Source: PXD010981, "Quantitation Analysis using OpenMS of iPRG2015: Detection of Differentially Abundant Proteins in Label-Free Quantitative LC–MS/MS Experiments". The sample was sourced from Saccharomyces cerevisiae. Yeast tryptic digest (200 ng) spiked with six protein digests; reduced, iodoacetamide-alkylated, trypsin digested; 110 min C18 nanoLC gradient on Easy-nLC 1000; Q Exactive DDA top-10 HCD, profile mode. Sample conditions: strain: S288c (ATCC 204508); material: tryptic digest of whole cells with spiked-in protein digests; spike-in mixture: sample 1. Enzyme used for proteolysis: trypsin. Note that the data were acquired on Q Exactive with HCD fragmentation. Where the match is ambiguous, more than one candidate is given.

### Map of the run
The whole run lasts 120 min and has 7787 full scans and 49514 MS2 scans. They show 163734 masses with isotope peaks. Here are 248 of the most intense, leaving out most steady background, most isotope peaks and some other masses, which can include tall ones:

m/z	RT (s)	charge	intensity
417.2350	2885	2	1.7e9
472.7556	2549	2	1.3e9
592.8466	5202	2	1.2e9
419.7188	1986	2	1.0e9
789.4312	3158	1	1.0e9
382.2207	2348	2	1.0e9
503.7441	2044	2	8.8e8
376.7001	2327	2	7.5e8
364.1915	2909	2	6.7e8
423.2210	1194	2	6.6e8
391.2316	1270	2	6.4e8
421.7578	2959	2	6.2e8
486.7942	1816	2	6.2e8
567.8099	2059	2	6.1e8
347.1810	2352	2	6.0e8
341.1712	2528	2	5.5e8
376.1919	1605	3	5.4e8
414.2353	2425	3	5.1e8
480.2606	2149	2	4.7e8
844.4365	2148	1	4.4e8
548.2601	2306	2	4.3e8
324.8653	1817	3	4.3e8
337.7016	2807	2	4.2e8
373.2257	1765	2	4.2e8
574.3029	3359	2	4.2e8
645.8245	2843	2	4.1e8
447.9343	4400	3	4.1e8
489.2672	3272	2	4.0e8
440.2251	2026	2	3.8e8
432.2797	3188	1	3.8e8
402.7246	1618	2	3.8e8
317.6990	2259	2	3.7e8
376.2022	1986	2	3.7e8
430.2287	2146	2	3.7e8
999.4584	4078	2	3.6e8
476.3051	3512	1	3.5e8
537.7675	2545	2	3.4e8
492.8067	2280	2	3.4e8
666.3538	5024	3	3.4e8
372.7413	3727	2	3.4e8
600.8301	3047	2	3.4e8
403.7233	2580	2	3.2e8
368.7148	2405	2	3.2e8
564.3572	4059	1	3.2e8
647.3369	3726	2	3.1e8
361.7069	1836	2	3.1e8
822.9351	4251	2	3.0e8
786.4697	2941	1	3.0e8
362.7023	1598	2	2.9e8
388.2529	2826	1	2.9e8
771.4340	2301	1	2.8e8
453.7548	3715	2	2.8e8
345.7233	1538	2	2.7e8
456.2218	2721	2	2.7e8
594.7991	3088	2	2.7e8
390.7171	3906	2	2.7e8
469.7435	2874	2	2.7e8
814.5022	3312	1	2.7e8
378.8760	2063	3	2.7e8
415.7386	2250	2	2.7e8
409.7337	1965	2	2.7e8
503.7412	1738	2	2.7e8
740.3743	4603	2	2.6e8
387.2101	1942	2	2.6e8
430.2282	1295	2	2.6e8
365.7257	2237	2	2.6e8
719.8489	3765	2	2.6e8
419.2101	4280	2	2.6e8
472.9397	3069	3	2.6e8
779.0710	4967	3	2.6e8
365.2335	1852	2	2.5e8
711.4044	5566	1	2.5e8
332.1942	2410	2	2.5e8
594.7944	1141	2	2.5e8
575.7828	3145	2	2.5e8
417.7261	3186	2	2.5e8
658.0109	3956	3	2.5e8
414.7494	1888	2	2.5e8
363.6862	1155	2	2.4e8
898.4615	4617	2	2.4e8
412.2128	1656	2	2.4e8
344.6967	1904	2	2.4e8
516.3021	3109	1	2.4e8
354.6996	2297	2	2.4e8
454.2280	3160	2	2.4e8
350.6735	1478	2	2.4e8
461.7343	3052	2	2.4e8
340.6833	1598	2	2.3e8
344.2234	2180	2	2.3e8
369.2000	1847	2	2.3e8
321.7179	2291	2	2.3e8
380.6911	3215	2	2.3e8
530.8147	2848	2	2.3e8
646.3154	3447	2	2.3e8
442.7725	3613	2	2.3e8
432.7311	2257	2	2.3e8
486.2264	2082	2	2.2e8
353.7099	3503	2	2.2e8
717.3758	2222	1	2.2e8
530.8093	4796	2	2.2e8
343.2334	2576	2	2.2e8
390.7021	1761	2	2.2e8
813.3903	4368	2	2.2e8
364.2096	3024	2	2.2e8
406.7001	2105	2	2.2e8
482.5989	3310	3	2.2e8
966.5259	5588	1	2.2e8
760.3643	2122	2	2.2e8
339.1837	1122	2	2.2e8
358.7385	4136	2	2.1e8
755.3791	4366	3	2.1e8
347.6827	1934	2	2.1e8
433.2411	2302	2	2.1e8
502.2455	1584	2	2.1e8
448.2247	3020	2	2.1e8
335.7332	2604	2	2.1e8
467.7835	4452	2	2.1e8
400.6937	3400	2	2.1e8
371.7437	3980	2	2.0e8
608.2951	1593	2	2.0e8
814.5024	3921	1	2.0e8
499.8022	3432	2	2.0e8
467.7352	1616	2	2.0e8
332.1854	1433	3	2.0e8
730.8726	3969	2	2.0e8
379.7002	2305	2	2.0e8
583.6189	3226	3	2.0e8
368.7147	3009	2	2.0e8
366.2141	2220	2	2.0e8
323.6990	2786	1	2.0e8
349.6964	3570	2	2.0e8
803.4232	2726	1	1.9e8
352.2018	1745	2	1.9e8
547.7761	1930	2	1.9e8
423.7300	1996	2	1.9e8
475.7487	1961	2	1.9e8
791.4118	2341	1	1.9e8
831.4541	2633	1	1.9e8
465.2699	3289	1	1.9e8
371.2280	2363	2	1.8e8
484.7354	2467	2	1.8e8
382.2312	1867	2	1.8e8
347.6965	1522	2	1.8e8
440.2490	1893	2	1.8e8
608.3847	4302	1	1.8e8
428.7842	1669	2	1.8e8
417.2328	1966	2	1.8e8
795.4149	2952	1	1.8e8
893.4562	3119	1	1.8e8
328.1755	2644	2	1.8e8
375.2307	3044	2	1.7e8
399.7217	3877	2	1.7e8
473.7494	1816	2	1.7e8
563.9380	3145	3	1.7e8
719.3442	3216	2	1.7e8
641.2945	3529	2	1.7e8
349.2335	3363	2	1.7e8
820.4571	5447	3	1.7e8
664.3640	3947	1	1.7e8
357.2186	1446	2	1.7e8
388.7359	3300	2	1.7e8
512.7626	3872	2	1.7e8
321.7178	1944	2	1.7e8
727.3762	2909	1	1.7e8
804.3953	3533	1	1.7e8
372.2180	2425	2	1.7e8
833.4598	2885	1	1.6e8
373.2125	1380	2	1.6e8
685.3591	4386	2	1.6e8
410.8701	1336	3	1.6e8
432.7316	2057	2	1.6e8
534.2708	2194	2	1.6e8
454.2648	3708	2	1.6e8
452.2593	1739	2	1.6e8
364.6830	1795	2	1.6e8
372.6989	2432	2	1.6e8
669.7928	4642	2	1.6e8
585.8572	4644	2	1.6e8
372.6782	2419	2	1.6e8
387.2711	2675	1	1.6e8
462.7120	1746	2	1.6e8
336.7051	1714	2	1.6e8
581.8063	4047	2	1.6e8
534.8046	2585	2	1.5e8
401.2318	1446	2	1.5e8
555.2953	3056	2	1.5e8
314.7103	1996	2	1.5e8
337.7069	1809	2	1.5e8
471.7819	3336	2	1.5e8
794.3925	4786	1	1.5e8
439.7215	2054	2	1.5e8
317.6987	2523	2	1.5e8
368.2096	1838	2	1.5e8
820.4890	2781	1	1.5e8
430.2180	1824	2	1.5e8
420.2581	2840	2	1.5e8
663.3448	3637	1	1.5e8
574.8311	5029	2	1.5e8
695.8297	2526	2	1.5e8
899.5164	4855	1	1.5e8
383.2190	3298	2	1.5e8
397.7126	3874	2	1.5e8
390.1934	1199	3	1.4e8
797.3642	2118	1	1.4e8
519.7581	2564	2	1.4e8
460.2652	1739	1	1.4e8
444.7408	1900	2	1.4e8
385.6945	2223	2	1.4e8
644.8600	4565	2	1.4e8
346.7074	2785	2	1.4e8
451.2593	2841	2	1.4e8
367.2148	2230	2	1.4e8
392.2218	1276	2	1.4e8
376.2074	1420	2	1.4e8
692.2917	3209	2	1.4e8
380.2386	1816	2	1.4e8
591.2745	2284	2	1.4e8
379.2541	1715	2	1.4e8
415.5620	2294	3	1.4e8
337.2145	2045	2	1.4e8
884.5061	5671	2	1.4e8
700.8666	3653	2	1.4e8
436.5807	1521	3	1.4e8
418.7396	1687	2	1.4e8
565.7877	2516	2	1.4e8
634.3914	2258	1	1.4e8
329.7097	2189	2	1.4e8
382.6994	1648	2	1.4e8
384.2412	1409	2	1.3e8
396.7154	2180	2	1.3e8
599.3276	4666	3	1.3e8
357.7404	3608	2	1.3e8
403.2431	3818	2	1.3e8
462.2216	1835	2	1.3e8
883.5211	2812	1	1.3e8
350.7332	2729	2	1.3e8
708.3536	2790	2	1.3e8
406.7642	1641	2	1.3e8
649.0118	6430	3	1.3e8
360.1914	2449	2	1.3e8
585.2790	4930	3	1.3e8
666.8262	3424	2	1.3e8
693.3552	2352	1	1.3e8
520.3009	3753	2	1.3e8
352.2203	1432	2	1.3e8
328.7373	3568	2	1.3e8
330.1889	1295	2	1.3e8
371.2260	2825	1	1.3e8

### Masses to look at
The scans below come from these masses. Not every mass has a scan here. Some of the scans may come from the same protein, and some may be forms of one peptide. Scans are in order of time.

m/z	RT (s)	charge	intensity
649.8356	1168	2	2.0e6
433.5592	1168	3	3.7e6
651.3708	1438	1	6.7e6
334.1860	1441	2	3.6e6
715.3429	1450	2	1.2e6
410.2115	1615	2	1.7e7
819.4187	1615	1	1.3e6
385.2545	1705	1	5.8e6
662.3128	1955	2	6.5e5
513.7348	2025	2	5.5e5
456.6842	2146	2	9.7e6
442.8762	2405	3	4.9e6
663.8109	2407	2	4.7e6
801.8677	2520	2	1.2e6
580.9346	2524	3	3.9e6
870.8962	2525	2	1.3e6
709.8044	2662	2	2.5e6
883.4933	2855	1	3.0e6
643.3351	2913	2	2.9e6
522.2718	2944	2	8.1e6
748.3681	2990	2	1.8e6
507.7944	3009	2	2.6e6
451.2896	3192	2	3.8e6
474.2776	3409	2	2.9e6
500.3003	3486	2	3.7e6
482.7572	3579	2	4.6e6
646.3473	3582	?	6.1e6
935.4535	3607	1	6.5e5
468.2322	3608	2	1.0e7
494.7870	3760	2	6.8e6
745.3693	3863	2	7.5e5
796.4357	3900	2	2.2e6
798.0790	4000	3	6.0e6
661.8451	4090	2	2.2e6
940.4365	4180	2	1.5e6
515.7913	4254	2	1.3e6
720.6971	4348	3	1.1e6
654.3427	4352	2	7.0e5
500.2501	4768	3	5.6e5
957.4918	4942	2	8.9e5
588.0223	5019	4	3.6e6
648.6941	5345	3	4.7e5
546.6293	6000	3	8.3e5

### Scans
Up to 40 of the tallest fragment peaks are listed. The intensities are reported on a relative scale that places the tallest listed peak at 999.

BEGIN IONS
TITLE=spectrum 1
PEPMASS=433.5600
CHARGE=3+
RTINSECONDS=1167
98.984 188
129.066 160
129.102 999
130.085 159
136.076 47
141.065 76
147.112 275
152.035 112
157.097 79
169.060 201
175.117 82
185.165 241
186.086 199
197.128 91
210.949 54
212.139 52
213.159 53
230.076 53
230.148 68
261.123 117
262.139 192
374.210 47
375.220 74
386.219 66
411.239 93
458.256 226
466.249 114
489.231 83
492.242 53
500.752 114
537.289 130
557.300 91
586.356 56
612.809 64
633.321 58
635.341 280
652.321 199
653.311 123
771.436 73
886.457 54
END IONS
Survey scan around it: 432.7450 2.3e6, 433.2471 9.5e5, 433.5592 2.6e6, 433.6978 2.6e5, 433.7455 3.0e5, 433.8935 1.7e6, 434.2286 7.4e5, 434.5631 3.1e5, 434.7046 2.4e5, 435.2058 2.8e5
Ion assignments: y1-H2O (129.102), y1-NH3 (130.085), y1 (147.112), b2-NH3 (169.060), b2 (186.086), y2 (262.139), y7++ (386.219), y4 (458.256), y9-NH3++ (492.242), y9++ (500.752), y10++ (557.300), y5 (586.356), y11-NH3++ (612.809), y7 (771.436), y8 (886.457)
ID: GQLNDGQKPVDK (99%)
Source protein: Protein EMP47 (EMP47, P43555)

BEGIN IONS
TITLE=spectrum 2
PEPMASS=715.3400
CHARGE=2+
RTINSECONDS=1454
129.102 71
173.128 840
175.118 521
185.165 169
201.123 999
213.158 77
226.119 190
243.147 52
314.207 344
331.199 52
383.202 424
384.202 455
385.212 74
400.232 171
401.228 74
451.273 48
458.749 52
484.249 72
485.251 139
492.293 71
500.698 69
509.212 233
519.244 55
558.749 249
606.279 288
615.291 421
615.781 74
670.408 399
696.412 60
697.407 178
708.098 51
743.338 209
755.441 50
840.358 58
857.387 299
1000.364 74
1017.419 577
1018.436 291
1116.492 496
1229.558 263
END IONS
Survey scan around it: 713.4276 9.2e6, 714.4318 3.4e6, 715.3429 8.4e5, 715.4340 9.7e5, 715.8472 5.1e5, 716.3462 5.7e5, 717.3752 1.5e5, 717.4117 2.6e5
Ion assignments: a2 (173.128), y1 (175.118), int. VI-CO (185.165), b2 (201.123), int. VI (213.158), b3 (314.207), y8-NH3++ (500.698), y8++ (509.212), y4 (519.244), y9++ (558.749), y5 (606.279), y10++ (615.291), y6 (743.338), y7-NH3 (840.358), y7 (857.387), y8 (1017.419), y9 (1116.492), y10 (1229.558)
ID: TVIVC(+57.02)NHSNTER (90%)
Source protein: NGG1-interacting factor 3 (NIF3, P53081)

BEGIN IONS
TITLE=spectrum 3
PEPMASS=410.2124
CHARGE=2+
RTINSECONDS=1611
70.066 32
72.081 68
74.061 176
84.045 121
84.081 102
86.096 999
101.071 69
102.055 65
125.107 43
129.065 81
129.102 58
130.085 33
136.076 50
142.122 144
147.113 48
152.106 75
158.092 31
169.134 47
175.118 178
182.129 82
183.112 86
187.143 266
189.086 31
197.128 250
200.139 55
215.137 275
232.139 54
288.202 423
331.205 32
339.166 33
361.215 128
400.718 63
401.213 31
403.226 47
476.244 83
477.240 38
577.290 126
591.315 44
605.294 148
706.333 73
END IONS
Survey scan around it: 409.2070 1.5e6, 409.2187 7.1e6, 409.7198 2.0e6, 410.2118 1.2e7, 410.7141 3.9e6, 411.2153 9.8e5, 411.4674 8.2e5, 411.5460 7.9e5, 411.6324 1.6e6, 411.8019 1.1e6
Ion assignments: imm. T (74.061), imm. L/I (86.096), y1-NH3 (158.092), y1 (175.118), a2 (187.143), int. TS (189.086), b2-H2O (197.128), b2 (215.137), y2 (288.202), y3 (403.226), y6 (706.333)
ID: LTSDDIR (99%)
Source protein: Pyruvate carboxylase 2 (PYC2, P32327)

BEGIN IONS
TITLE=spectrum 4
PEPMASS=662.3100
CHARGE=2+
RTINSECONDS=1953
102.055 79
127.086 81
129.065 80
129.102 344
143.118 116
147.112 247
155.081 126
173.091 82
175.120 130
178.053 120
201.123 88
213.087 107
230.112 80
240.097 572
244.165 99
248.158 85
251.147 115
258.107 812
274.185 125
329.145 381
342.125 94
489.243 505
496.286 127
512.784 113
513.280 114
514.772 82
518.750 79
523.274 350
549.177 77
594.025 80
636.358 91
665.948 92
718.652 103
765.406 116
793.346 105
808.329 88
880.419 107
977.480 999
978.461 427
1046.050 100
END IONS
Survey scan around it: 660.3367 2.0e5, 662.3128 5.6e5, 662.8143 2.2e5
Ion assignments: imm. E (102.055), y1-H2O (129.102), y1 (147.112), int. TA-H2O (155.081), int. TA (173.091), int. IS (201.123), int. PD (213.087), y2 (248.158), b3-H2O (258.107), b4-H2O (329.145), y9++ (489.243), y5 (523.274), y6 (636.358), y7 (765.406), y8 (880.419), y9 (977.480)
ID: SSTAPDEISTSTK (90%)
Source protein: Polyphosphatidylinositol phosphatase INP52 (INP52, P50942)

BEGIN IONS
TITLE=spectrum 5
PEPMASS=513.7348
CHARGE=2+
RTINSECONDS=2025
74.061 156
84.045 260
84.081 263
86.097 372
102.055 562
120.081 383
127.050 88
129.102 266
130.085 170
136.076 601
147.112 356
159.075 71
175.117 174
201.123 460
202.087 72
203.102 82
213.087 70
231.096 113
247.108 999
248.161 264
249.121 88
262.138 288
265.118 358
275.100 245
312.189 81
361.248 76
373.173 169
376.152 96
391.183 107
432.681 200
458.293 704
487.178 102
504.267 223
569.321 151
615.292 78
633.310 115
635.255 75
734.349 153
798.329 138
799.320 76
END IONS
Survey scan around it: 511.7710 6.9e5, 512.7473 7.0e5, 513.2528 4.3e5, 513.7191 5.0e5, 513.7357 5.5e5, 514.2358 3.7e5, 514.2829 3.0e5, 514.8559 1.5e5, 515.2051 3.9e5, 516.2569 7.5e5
Ion assignments: imm. T (74.061), imm. E-H2O (84.045), imm. K-NH3 (84.081), imm. L/I (86.097), a1 (102.055), y1-H2O (129.102), y1-NH3 (130.085), imm. Y (136.076), y1 (147.112), int. TE-CO (203.102), int. TE-H2O (213.087), int. TE (231.096), y2 (262.138), a2 (265.118), b2-H2O (275.100), y3-H2O (373.173), b3-H2O (376.152), y3 (391.183), y4 (504.267), y5-H2O (615.292), y5 (633.310), y6 (734.349)
ID: EYTELEDK (99%)
Source protein: Protein GVP36 (GVP36, P40531)

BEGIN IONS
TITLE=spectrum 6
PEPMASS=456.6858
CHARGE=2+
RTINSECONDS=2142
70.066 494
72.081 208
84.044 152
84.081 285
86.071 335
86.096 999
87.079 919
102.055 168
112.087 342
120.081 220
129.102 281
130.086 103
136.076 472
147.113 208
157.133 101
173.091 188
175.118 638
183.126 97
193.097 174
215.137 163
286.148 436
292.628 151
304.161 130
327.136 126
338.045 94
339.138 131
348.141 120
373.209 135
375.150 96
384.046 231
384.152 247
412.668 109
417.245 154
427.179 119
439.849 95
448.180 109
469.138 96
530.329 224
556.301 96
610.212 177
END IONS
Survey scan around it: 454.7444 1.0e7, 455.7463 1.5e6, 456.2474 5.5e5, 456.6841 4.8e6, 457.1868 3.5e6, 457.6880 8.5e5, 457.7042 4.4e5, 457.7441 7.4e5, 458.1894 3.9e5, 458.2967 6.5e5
Ion assignments: none made
ID: unknown

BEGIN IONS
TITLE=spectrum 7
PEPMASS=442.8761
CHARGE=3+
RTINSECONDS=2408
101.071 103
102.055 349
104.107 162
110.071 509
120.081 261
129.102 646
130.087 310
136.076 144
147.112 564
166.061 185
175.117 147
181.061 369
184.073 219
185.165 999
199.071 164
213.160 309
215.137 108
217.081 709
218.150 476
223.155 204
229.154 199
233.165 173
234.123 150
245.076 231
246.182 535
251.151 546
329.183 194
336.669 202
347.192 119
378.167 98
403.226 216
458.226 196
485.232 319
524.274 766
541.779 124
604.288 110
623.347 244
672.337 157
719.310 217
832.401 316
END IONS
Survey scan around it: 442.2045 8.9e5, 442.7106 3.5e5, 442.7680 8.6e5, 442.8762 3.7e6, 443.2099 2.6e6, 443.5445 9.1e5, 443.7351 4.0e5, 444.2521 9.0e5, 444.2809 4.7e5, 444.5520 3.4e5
Ion assignments: imm. Q (101.071), imm. E (102.055), imm. H (110.071), y1-H2O (129.102), y1-NH3 (130.087), y1 (147.112), a2 (217.081), y2 (218.150), b2 (245.076), y3-H2O (329.183), y3 (347.192), y4-NH3 (458.226), y8++ (485.232), y9++ (541.779), y5 (604.288), y6 (719.310), y7 (832.401)
ID: DELHLDEQEAK (99%)
Source protein: NADPH--cytochrome P450 reductase (NCP1, P16603)

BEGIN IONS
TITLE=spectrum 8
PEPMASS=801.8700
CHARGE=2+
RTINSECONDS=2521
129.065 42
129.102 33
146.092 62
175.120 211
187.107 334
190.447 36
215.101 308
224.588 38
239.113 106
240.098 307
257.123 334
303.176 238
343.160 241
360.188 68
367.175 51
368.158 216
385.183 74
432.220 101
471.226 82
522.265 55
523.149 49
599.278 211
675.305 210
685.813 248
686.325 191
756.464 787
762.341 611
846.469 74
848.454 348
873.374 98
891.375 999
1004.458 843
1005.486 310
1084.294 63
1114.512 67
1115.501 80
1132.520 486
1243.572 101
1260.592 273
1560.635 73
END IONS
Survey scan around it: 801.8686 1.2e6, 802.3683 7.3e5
Ion assignments: y1 (175.120), a2 (187.107), b2 (215.101), int. QQ (257.123), y2 (303.176), b3 (343.160), int. QQQ (385.183), y3 (432.220), b4 (471.226), b5 (599.278), y5 (675.305), y11-H2O++ (685.813), y6 (762.341), y7-H2O (873.374), y7 (891.375), y8 (1004.458), y9-H2O (1114.512), y9-NH3 (1115.501), y9 (1132.520), y10-NH3 (1243.572), y10 (1260.592)
ID: DVQQQIESNEEQR (99%)
Source protein: Structural maintenance of chromosomes protein 3 (SMC3, P47037)

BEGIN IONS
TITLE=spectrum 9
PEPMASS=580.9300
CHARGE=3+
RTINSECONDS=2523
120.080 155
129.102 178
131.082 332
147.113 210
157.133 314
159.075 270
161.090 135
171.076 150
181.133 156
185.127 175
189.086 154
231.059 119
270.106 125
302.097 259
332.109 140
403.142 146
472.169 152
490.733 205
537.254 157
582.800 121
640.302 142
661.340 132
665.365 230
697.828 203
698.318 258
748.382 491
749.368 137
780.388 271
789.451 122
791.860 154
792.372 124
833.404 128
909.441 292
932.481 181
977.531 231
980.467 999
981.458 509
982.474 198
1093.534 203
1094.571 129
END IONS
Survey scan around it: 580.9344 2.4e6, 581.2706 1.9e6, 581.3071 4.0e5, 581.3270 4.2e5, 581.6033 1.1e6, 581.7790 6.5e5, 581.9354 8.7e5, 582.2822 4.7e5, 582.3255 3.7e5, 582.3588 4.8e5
Ion assignments: imm. F (120.080), y1-H2O (129.102), a2 (131.082), y1 (147.113), int. AI-CO (157.133), b2 (159.075), int. TS-CO (161.090), int. TS-H2O (171.076), int. AI (185.127), int. TS (189.086), int. DD (231.059), int. DDA (302.097), int. TDD (332.109), y8++ (490.733), y10++ (582.800), y11++ (640.302), y5 (665.365), y12++ (697.828), y6 (780.388), y14++ (791.860), y7 (909.441), y8 (980.467), y9 (1093.534)
ID: GTSTDDAIAEDKENFK (90%)
Source protein: Protein EMP47 (EMP47, P43555)

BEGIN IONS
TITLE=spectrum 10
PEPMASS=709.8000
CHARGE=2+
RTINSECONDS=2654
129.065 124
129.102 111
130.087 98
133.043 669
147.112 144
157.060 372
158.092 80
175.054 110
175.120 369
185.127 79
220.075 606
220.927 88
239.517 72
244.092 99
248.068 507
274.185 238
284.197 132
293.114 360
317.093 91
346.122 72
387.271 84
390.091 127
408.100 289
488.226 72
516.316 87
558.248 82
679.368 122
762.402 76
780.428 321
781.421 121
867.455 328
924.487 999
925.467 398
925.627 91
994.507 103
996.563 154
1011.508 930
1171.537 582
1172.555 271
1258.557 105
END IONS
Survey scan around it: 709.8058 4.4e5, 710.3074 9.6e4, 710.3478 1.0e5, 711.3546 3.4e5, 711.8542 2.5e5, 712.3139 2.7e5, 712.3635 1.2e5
Ion assignments: a1 (133.043), y1-NH3 (158.092), y1 (175.120), a2 (220.075), b2 (248.068), y2 (274.185), int. YE (293.114), y3 (387.271), b3-H2O (390.091), b3 (408.100), y4 (516.316), y5 (679.368), y6-H2O (762.402), y6 (780.428), y7 (867.455), y8 (924.487), y9 (1011.508), y10 (1171.537), y11 (1258.557)
ID: C(+57.02)SC(+57.02)SGSTYEIVR (90%)
Source protein: Pyruvate carboxylase 2 (PYC2, P32327) (or a close relative)

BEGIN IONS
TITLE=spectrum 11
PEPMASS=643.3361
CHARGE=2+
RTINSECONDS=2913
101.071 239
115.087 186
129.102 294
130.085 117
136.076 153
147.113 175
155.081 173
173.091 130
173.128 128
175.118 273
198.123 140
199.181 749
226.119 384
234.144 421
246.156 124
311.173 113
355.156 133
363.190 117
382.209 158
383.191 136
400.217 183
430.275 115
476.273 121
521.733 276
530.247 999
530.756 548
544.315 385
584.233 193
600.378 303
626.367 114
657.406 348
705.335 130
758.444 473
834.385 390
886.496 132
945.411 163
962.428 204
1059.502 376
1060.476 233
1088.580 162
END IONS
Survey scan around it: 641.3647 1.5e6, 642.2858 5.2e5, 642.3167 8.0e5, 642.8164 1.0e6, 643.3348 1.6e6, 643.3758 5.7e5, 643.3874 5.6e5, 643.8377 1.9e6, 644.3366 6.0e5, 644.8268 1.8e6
Ion assignments: imm. Q (101.071), y1-H2O (129.102), y1-NH3 (130.085), y1 (147.113), int. PQ-CO (198.123), a2 (199.181), int. PQ (226.119), y2 (234.144), y3 (363.190), y4 (476.273), y9-NH3++ (521.733), y9++ (530.247), int. PQEND (584.233), y6 (705.335), y7 (834.385), y8-NH3 (945.411), y8 (962.428), y9 (1059.502)
ID: LIPQENDLESK (99%)
Source protein: Structural maintenance of chromosomes protein 3 (SMC3, P47037)

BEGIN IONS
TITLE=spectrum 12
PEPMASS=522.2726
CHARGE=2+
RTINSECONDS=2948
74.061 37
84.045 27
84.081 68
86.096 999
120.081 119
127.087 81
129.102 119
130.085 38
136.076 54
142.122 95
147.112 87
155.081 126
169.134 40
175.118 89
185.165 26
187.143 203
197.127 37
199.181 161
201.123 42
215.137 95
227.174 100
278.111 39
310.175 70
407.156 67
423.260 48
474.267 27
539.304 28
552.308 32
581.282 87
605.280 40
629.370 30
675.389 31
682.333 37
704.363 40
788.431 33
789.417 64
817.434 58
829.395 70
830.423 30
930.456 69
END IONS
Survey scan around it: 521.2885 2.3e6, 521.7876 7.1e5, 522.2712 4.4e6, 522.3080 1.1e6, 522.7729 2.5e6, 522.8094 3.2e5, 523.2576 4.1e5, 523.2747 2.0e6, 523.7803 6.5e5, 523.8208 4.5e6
Ion assignments: imm. T (74.061), imm. E-H2O (84.045), imm. K-NH3 (84.081), imm. L/I (86.096), y1-H2O (129.102), y1-NH3 (130.085), imm. Y (136.076), y1 (147.112), a2 (187.143), b2-H2O (197.127), b2 (215.137), int. NY (278.111), y2 (310.175), int. NYE (407.156), y3 (423.260), y7 (930.456)
ID: ITNYELYK (99%)
Source protein: Protein EMP47 (EMP47, P43555)

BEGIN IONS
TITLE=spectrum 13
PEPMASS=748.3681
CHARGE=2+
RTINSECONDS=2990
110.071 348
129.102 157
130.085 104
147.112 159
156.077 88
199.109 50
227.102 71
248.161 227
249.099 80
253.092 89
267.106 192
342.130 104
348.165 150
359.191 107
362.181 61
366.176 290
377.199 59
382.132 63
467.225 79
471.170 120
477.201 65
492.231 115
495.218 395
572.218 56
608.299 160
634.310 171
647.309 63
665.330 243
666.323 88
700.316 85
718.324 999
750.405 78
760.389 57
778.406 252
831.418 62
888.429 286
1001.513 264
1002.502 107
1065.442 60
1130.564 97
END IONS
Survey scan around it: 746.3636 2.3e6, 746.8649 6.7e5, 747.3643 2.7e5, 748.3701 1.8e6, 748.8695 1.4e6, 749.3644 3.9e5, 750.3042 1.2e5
Ion assignments: imm. H (110.071), y1-H2O (129.102), y1-NH3 (130.085), y1 (147.112), int. PE-CO (199.109), int. PE (227.102), y2 (248.161), int. HE-H2O (249.099), int. DH (253.092), int. HE (267.106), int. PED (342.130), b3-H2O (348.165), y3-H2O (359.191), b3 (366.176), y3 (377.199), int. DHE (382.132), a4 (467.225), int. PEDE (471.170), y4 (492.231), b4 (495.218), int. PEDET (572.218), b5 (608.299), y11++ (634.310), b6-H2O (647.309), b6 (665.330), y6-H2O (700.316), y6 (718.324), b7 (778.406), y8 (888.429), y9 (1001.513), y10 (1130.564)
ID: LDHELGIPEDETK (99%)
Source protein: Isopentenyl-diphosphate delta-isomerase (IDI1, P15496)

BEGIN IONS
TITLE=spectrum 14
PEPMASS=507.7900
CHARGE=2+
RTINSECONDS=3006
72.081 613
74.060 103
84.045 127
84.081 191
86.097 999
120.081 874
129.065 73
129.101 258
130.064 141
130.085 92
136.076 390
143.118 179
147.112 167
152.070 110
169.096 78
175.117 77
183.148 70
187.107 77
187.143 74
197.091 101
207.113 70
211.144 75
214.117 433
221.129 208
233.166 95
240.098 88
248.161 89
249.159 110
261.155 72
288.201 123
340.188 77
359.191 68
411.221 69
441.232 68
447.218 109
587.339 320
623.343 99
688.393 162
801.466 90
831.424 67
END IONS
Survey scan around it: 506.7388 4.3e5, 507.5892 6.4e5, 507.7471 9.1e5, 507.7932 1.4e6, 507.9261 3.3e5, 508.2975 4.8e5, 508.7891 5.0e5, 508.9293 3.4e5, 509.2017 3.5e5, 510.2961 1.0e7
Ion assignments: imm. V (72.081), imm. T (74.060), imm. E-H2O (84.045), imm. K-NH3 (84.081), imm. L/I (86.097), y1-H2O (129.101), y1-NH3 (130.085), y1 (147.112), int. PI-CO (183.148), b2-NH3 (197.091), int. PI (211.144), b2 (214.117), y2 (248.161), int. PIE (340.188), y3-H2O (359.191), b4-NH3 (411.221), int. TPIE (441.232), y5 (587.339), y6 (688.393), y7 (801.466)
ID: VNITPIETK (90%)
Source protein: tRNA wybutosine-synthesizing protein 3 (TYW3, P53177)

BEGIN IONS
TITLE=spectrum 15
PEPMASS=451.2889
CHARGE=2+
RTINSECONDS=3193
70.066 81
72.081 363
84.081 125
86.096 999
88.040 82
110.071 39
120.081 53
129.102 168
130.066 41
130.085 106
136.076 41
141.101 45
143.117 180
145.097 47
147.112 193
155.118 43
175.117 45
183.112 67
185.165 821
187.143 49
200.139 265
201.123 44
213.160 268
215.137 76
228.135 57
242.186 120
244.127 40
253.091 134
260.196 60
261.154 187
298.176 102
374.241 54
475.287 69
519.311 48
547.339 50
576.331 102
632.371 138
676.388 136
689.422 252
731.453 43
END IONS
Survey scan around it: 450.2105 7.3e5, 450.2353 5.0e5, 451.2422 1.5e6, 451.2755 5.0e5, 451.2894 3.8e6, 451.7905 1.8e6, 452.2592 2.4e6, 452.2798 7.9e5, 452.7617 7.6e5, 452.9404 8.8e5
Ion assignments: imm. V (72.081), imm. K-NH3 (84.081), imm. L/I (86.096), y1-H2O (129.102), y1-NH3 (130.085), y1 (147.112), a2 (185.165), int. LT-CO (187.143), int. IN-CO (200.139), b2 (213.160), int. LT (215.137), int. IN (228.135), y2-NH3 (244.127), y2 (261.154), y3 (374.241), y4 (475.287), y5 (576.331), y6 (689.422)
ID: LVLTTINK (99%)
Source protein: Chromatin structure-remodeling complex protein RSC58 (RSC58, Q07979)

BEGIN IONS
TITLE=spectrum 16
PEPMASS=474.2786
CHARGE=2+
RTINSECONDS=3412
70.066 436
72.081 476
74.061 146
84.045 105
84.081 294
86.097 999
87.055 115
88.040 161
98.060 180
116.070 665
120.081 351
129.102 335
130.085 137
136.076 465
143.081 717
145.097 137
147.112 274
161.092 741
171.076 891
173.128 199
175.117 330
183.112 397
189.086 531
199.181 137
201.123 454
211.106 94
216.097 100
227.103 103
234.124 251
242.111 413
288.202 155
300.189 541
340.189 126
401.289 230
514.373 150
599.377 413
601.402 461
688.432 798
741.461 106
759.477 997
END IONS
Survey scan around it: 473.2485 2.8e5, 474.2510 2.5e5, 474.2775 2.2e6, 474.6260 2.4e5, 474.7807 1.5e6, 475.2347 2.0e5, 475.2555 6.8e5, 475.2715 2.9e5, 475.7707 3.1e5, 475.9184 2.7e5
Ion assignments: imm. T (74.061), imm. L/I (86.097), a2 (161.092), b2-H2O (171.076), int. SL-CO (173.128), y1 (175.117), int. SL-H2O (183.112), b2 (189.086), int. SL (201.123), b3-H2O (242.111), y2 (288.202), y3 (401.289), y4 (514.373), y5 (601.402), y6 (688.432), y7-H2O (741.461), y7 (759.477)
ID: STASSLLLR (99%)
Source protein: Ubiquitin-conjugating enzyme E2-34 kDa (CDC34, P14682)

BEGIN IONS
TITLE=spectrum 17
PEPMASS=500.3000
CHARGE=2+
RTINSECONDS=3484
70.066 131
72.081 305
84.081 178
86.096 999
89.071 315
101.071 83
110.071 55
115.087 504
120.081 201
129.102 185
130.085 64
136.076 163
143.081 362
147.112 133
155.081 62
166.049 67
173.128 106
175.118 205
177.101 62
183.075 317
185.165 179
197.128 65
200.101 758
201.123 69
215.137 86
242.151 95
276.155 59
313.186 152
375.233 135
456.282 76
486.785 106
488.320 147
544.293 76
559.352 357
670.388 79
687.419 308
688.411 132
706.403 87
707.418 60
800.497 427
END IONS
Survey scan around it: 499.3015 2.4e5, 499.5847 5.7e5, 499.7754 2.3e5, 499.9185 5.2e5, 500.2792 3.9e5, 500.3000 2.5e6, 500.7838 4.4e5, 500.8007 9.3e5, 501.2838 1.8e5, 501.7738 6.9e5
Ion assignments: imm. L/I (86.096), imm. Q (101.071), int. IS-CO (173.128), y1 (175.118), b2-NH3 (183.075), b2 (200.101), int. IS (201.123), int. QL (242.151), b3 (313.186), y3 (375.233), y4 (488.320), y5 (559.352), y6-NH3 (670.388), y6 (687.419), y7 (800.497)
ID: AQLQAISLR (99%)
Source protein: DOA4-independent degradation protein 4 (DID4, P36108)

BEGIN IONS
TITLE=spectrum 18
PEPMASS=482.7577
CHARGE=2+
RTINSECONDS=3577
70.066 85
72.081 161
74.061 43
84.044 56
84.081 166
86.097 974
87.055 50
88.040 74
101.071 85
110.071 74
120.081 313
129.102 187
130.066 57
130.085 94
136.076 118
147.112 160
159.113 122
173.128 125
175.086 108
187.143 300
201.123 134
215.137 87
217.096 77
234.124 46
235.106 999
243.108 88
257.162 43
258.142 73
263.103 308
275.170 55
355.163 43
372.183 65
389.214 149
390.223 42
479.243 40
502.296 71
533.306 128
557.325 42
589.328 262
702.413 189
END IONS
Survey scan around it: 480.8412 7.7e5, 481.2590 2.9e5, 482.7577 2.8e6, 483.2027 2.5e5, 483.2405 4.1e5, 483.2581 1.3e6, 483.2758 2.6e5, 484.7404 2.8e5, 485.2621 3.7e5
Ion assignments: imm. Q-NH3 (84.044), imm. K-NH3 (84.081), imm. L/I (86.097), imm. N (87.055), a1 (88.040), imm. Q (101.071), imm. F (120.081), y1-H2O (129.102), y1-NH3 (130.085), y1 (147.112), int. LS-CO (173.128), int. LS (201.123), a2 (235.106), int. NQ (243.108), y2-H2O (257.162), y2-NH3 (258.142), b2 (263.103), y2 (275.170), y3-NH3 (372.183), y3 (389.214), y4 (502.296), y5 (589.328), y6 (702.413)
ID: DFLSINQK (99%)
Source protein: Protein EMP47 (EMP47, P43555)

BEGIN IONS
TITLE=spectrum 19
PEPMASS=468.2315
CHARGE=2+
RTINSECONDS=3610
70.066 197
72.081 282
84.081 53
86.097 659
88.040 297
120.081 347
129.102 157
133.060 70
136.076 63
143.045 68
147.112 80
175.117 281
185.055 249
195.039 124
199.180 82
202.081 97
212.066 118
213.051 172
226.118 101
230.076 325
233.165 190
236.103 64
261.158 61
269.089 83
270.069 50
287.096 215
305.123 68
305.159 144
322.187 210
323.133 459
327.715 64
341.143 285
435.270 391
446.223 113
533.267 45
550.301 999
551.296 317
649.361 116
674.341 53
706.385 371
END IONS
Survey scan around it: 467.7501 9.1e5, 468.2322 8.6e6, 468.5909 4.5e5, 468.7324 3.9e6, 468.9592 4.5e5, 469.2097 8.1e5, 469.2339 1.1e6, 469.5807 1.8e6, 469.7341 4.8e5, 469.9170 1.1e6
Ion assignments: imm. V (72.081), imm. L/I (86.097), a1 (88.040), imm. F (120.081), y1 (175.117), a2 (202.081), b2-H2O (212.066), b2-NH3 (213.051), b2 (230.076), int. IF-CO (233.165), int. IF (261.158), b3-H2O (269.089), b3-NH3 (270.069), b3 (287.096), y2-NH3 (305.159), y2 (322.187), y3 (435.270), y4-NH3 (533.267), y4 (550.301), y5 (649.361), y6 (706.385)
ID: DNGVDIFR (99%)
Source protein: Pyruvate carboxylase 2 (PYC2, P32327) (or a close relative)

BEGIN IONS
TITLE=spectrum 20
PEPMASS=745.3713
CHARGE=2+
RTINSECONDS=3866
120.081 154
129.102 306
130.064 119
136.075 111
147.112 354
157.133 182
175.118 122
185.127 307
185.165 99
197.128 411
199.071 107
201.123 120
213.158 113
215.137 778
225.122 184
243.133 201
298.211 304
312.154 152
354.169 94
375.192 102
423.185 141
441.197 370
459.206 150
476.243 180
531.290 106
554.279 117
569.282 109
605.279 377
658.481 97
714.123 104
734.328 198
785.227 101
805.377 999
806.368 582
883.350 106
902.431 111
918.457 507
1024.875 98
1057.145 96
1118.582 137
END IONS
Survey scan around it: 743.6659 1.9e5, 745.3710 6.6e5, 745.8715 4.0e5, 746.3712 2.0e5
Ion assignments: y1-H2O (129.102), y1 (147.112), int. IA-CO (157.133), int. IA (185.127), int. SL (201.123), a2 (215.137), b2-H2O (225.122), b2 (243.133), int. LIA (298.211), b3-H2O (354.169), y3 (375.192), b4-H2O (441.197), b4 (459.206), y4 (476.243), b5-H2O (554.279), y5 (605.279), y6 (734.328), y7 (805.377), y8 (918.457), y10 (1118.582)
ID: EIESLIAEETNNK (99%)
Source protein: Structural maintenance of chromosomes protein 3 (SMC3, P47037)

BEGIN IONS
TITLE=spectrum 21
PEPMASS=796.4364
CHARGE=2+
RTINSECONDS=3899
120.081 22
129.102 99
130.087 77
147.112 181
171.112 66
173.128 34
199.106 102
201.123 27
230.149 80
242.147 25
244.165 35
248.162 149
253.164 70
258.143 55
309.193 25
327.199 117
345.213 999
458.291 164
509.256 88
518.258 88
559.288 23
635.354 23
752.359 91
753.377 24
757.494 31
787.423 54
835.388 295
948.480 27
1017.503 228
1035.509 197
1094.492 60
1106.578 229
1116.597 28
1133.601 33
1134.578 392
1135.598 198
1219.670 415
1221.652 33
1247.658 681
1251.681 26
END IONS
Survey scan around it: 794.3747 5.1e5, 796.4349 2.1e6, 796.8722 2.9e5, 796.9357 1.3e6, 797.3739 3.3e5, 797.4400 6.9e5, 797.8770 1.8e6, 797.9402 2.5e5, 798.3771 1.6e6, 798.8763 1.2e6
Ion assignments: y1-H2O (129.102), y1-NH3 (130.087), y1 (147.112), int. PT-CO (171.112), int. LS-CO (173.128), int. PT (199.106), int. LS (201.123), y2-H2O (230.149), y2 (248.162), b2-NH3 (253.164), y3-H2O (327.199), y3 (345.213), y4 (458.291), b9-H2O++ (509.256), b9++ (518.258), b10-NH3++ (559.288), y7 (757.494), precursor-H2O++ (787.423), b7 (835.388), b8 (948.480), b9-H2O (1017.503), b9 (1035.509), a10 (1106.578), b10 (1134.578), a11 (1219.670), b11 (1247.658)
ID: IRETYGDLSVLPTK (99%)
Source protein: Pyruvate carboxylase 2 (PYC2, P32327)

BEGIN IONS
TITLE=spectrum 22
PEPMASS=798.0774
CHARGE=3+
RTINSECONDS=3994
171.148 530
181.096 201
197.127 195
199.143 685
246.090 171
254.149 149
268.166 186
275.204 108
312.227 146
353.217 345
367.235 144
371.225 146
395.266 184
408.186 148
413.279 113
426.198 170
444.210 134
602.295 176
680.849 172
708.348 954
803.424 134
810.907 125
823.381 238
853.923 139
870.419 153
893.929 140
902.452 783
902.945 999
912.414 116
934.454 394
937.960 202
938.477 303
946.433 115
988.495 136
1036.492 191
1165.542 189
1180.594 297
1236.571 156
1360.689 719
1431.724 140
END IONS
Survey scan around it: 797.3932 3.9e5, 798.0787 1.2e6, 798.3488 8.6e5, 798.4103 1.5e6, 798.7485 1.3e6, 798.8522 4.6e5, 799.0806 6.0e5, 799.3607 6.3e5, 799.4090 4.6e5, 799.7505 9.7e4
Ion assignments: none made
ID: unidentified

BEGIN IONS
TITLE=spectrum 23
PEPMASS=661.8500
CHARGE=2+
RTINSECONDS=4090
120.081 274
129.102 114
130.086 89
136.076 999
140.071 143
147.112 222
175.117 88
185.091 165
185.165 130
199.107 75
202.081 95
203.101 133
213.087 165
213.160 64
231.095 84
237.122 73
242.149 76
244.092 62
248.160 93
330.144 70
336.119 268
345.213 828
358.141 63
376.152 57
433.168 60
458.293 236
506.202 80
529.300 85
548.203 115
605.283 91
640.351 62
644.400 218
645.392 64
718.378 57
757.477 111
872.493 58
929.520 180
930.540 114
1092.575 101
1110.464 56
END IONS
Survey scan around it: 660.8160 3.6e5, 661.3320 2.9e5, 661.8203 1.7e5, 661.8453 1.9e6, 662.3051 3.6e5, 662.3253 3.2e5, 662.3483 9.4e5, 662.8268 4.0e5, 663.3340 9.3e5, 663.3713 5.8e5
Relative to scan 21, this peptide measures about 269.17 Da lighter. Shared peaks include that scan's y1, y2, y3, y4 and y7.
Ion assignments: y1-H2O (129.102), y1-NH3 (130.086), imm. Y (136.076), y1 (147.112), int. PT (199.107), a2 (203.101), b2-H2O (213.087), b2 (231.095), y2 (248.160), int. YGD (336.119), y3 (345.213), b3-H2O (376.152), b4-H2O (433.168), y4 (458.293), b5-H2O (548.203), y6 (644.400), y7 (757.477), y8 (872.493), y9 (929.520), y10 (1092.575)
ID: ETYGDLSVLPTK (90%)
Source protein: Pyruvate carboxylase 2 (PYC2, P32327)

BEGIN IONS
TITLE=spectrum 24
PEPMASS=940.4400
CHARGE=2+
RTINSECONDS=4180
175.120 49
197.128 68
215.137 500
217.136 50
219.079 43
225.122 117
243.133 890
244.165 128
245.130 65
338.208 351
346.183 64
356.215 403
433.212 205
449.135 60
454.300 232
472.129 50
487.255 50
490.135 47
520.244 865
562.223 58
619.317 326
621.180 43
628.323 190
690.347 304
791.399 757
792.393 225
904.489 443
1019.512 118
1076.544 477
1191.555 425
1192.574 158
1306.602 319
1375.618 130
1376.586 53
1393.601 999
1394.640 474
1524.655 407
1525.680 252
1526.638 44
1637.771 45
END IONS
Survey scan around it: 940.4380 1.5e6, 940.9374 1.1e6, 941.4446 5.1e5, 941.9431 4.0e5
Ion assignments: y1 (175.120), a2 (215.137), int. LM-CO (217.136), int. MS (219.079), b2-H2O (225.122), b2 (243.133), int. LM (245.130), b3-H2O (338.208), y3 (346.183), b3 (356.215), y4 (433.212), int. MSDD (449.135), b4 (487.255), y5 (520.244), y6 (619.317), y7 (690.347), y8 (791.399), y9 (904.489), y10 (1019.512), y11 (1076.544), y12 (1191.555), y13 (1306.602), y14-H2O (1375.618), y14-NH3 (1376.586), y14 (1393.601), y15 (1524.655), y16 (1637.771)
ID: ELLMSDDGDITAVSSGNR (99%)
Source protein: NADPH--cytochrome P450 reductase (NCP1, P16603)

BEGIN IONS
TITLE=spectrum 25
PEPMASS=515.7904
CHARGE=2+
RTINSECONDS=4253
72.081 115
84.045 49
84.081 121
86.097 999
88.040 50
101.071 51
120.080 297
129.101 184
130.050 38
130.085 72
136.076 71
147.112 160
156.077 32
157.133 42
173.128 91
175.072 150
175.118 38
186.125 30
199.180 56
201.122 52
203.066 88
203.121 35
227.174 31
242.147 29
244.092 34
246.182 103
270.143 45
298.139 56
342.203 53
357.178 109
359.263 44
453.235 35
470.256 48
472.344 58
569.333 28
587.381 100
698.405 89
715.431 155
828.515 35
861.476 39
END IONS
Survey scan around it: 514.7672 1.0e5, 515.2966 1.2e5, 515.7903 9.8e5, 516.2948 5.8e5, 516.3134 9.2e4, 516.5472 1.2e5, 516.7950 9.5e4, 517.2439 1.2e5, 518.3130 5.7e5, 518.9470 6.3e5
Ion assignments: imm. V (72.081), imm. Q-NH3 (84.045), imm. K-NH3 (84.081), imm. L/I (86.097), a1 (88.040), imm. Q (101.071), y1-H2O (129.101), y1-NH3 (130.085), y1 (147.112), int. SI-CO (173.128), a2 (175.072), int. LI-CO (199.180), int. SI (201.122), b2 (203.066), int. LI (227.174), int. IQ (242.147), int. QD (244.092), y2 (246.182), b3-H2O (298.139), int. DLI (342.203), int. IQD (357.178), y3 (359.263), int. IQDL (470.256), y4 (472.344), y5 (587.381), y6-NH3 (698.405), y6 (715.431), y7 (828.515)
ID: DSIQDLIVK (99%)
Source protein: Structural maintenance of chromosomes protein 3 (SMC3, P47037)

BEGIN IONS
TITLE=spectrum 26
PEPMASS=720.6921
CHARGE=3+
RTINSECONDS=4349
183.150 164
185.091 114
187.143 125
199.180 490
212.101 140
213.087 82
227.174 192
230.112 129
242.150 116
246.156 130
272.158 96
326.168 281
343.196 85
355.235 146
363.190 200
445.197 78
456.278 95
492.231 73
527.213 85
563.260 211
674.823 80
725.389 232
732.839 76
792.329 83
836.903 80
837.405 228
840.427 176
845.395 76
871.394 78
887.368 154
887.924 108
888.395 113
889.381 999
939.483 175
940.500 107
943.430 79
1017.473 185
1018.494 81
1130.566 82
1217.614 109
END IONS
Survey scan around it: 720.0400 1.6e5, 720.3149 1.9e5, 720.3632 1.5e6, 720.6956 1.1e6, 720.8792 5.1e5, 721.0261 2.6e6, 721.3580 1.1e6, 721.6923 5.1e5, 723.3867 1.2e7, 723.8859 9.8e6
Ion assignments: none made
ID: no peptide assigned

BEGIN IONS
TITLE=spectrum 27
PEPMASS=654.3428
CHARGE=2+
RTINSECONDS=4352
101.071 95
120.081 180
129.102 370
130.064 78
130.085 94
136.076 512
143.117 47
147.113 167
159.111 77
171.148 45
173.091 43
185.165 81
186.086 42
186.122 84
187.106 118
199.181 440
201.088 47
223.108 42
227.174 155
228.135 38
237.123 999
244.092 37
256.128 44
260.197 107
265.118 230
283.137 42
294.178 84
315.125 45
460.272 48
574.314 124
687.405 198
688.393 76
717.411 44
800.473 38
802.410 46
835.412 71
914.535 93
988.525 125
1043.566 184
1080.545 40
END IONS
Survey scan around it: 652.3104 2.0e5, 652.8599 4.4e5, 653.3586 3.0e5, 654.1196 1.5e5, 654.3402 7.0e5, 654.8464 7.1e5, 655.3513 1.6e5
Ion assignments: y1-H2O (129.102), y1-NH3 (130.085), imm. Y (136.076), y1 (147.113), int. AE-CO (173.091), int. NA (186.086), int. IL-CO (199.181), int. AE (201.088), int. IL (227.174), int. NI (228.135), a2 (237.123), int. EN (244.092), y2 (260.197), b2 (265.118), y4 (460.272), y5 (574.314), y6 (687.405), y7 (800.473), y8 (914.535), y9 (1043.566)
ID: TYENILNAELK (99%)
Source protein: cAMP-dependent protein kinase type 3 (TPK3, P05986)

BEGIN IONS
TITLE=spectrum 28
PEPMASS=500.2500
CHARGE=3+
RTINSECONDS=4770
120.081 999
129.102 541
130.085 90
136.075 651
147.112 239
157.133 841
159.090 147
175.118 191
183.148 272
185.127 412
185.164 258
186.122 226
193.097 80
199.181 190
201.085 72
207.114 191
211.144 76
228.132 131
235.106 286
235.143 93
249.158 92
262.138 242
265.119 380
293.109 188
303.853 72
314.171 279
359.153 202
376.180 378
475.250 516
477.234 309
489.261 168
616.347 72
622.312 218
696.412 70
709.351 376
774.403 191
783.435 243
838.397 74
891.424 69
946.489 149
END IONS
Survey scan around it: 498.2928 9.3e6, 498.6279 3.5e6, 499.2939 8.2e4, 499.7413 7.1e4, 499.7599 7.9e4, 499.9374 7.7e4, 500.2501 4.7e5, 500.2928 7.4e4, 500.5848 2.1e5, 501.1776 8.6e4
Ion assignments: imm. F (120.081), y1-H2O (129.102), y1-NH3 (130.085), imm. Y (136.075), y1 (147.112), a2 (157.133), b2 (185.127), int. AE (201.085), int. SF-CO (207.114), int. SF (235.106), y2 (262.138), b3 (314.171), y3-NH3 (359.153), y3 (376.180), y4 (475.250), b4 (477.234), y5 (622.312), y6 (709.351), y7 (838.397), y8-H2O (891.424)
ID: AIEYIAESFVNDK (99%)
Source protein: Deoxyhypusine hydroxylase (LIA1, P47120)

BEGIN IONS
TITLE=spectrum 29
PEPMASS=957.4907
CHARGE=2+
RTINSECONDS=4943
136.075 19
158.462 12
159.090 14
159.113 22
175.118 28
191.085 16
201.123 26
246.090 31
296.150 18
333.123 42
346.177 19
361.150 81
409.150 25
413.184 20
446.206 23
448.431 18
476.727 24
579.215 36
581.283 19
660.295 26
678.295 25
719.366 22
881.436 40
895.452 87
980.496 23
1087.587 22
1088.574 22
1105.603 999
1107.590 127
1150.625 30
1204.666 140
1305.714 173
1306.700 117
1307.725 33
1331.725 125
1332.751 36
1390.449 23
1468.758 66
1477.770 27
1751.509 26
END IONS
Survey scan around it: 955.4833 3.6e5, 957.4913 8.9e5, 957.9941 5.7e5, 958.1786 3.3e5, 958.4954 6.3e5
Ion assignments: imm. Y (136.075), y1 (175.118), b2 (201.123), int. MN (246.090), int. SMN (333.123), int. MNY (409.150), b4 (446.206), y7 (895.452), y9-H2O (1087.587), y9-NH3 (1088.574), y9 (1105.603), y10 (1204.666), y11 (1305.714), y12 (1468.758)
ID: ISMNYTVPISQTYQIR (90%)
Source protein: Chromatin structure-remodeling complex protein RSC58 (RSC58, Q07979)

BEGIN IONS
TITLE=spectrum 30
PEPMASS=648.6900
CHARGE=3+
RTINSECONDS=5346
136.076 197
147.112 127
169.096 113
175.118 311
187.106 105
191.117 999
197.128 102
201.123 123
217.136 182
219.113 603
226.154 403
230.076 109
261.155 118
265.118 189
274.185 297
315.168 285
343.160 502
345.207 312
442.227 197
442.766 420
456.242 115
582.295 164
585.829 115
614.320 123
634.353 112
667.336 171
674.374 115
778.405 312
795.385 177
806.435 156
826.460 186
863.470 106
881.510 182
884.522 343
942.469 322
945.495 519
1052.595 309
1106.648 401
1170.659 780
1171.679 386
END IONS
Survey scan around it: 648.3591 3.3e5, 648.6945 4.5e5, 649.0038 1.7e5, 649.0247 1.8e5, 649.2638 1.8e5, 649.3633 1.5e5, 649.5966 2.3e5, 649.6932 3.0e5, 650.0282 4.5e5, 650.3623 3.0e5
Ion assignments: none made
ID: unknown

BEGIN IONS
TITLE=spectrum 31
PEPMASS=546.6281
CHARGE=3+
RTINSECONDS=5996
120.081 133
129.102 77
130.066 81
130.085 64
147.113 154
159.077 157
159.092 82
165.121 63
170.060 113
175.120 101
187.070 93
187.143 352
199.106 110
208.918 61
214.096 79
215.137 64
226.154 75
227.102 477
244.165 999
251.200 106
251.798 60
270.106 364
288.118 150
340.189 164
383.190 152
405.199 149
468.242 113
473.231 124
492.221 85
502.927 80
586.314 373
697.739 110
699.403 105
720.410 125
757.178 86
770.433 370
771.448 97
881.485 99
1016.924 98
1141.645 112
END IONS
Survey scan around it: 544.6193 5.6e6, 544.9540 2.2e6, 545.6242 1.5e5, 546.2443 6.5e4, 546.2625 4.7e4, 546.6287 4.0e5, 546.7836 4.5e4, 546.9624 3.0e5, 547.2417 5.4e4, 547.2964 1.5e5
Ion assignments: y1-H2O (129.102), y1-NH3 (130.085), y1 (147.113), a2 (159.077), b2 (187.070), int. TI-CO (187.143), int. PE-CO (199.106), int. TI (215.137), y2-H2O (226.154), int. PE (227.102), y2 (244.165), b3-H2O (270.106), b3 (288.118), b4-H2O (383.190), int. PELQ (468.242), y4 (473.231), y5 (586.314), y6 (699.403), y7 (770.433), y8-NH3 (881.485)
ID: DATIPELQALLNDPK (99%)
Source protein: Deoxyhypusine hydroxylase (LIA1, P47120)

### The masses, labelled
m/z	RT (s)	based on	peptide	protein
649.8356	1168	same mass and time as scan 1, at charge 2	GQLNDGQKPVDK	EMP47
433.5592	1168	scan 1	GQLNDGQKPVDK	EMP47
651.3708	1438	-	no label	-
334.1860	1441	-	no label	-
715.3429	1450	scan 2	TVIVC(+57.02)NHSNTER	NIF3
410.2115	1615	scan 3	LTSDDIR	PYC2
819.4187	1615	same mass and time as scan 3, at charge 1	LTSDDIR	PYC2
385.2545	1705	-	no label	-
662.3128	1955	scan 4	SSTAPDEISTSTK	INP52
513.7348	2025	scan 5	EYTELEDK	GVP36
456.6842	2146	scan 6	no label	-
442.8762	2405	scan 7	DELHLDEQEAK	NCP1
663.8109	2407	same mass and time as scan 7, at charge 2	DELHLDEQEAK	NCP1
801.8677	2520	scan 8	DVQQQIESNEEQR	SMC3
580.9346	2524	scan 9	GTSTDDAIAEDKENFK	EMP47
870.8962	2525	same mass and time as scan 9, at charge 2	GTSTDDAIAEDKENFK	EMP47
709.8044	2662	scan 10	C(+57.02)SC(+57.02)SGSTYEIVR	PYC2 (or a close relative)
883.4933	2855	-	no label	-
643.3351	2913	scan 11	LIPQENDLESK	SMC3
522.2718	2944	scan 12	ITNYELYK	EMP47
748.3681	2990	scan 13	LDHELGIPEDETK	IDI1
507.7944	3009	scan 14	VNITPIETK	TYW3
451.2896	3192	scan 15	LVLTTINK	RSC58
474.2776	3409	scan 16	STASSLLLR	CDC34
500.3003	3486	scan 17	AQLQAISLR	DID4
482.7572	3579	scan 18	DFLSINQK	EMP47
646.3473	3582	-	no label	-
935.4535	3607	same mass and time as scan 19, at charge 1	DNGVDIFR	PYC2 (or a close relative)
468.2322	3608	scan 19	DNGVDIFR	PYC2 (or a close relative)
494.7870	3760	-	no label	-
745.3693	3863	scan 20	EIESLIAEETNNK	SMC3
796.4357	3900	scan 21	IRETYGDLSVLPTK	PYC2
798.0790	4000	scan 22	no label	-
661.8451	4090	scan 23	ETYGDLSVLPTK	PYC2
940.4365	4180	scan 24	ELLMSDDGDITAVSSGNR	NCP1
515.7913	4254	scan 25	DSIQDLIVK	SMC3
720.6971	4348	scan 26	no label	-
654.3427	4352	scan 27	TYENILNAELK	TPK3
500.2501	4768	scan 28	AIEYIAESFVNDK	LIA1
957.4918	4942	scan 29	ISMNYTVPISQTYQIR	RSC58
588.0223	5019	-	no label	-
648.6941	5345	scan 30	no label	-
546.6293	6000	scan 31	DATIPELQALLNDPK	LIA1

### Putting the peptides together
- Scans 1, 9, 12 and 18: 4 peptides of Protein EMP47 (EMP47, P43555). These scans cover residues 157-168, 299-306 and 359-382 of its 445 residues.
- Scans 3, 10, 19, 21 and 23: 5 peptides of Pyruvate carboxylase 2 (PYC2, P32327). These scans cover residues 414-425, 663-670, 917-923 and 1014-1027 of its 1180 residues. 2 of the peptides could also come from a close relative.
- Scans 7 and 24: 2 peptides of NADPH--cytochrome P450 reductase (NCP1, P16603). These scans cover residues 31-48 and 209-219 of its 691 residues.
- Scans 8, 11, 20 and 25: 4 peptides of Structural maintenance of chromosomes protein 3 (SMC3, P47037). These scans cover residues 319-331, 844-854, 897-909 and 1024-1032 of its 1230 residues.
- Scans 15 and 29: 2 peptides of Chromatin structure-remodeling complex protein RSC58 (RSC58, Q07979). These scans cover residues 71-78 and 183-198 of its 502 residues.
- Scans 28 and 31: 2 peptides of Deoxyhypusine hydroxylase (LIA1, P47120). These scans cover residues 61-73 and 185-199 of its 325 residues.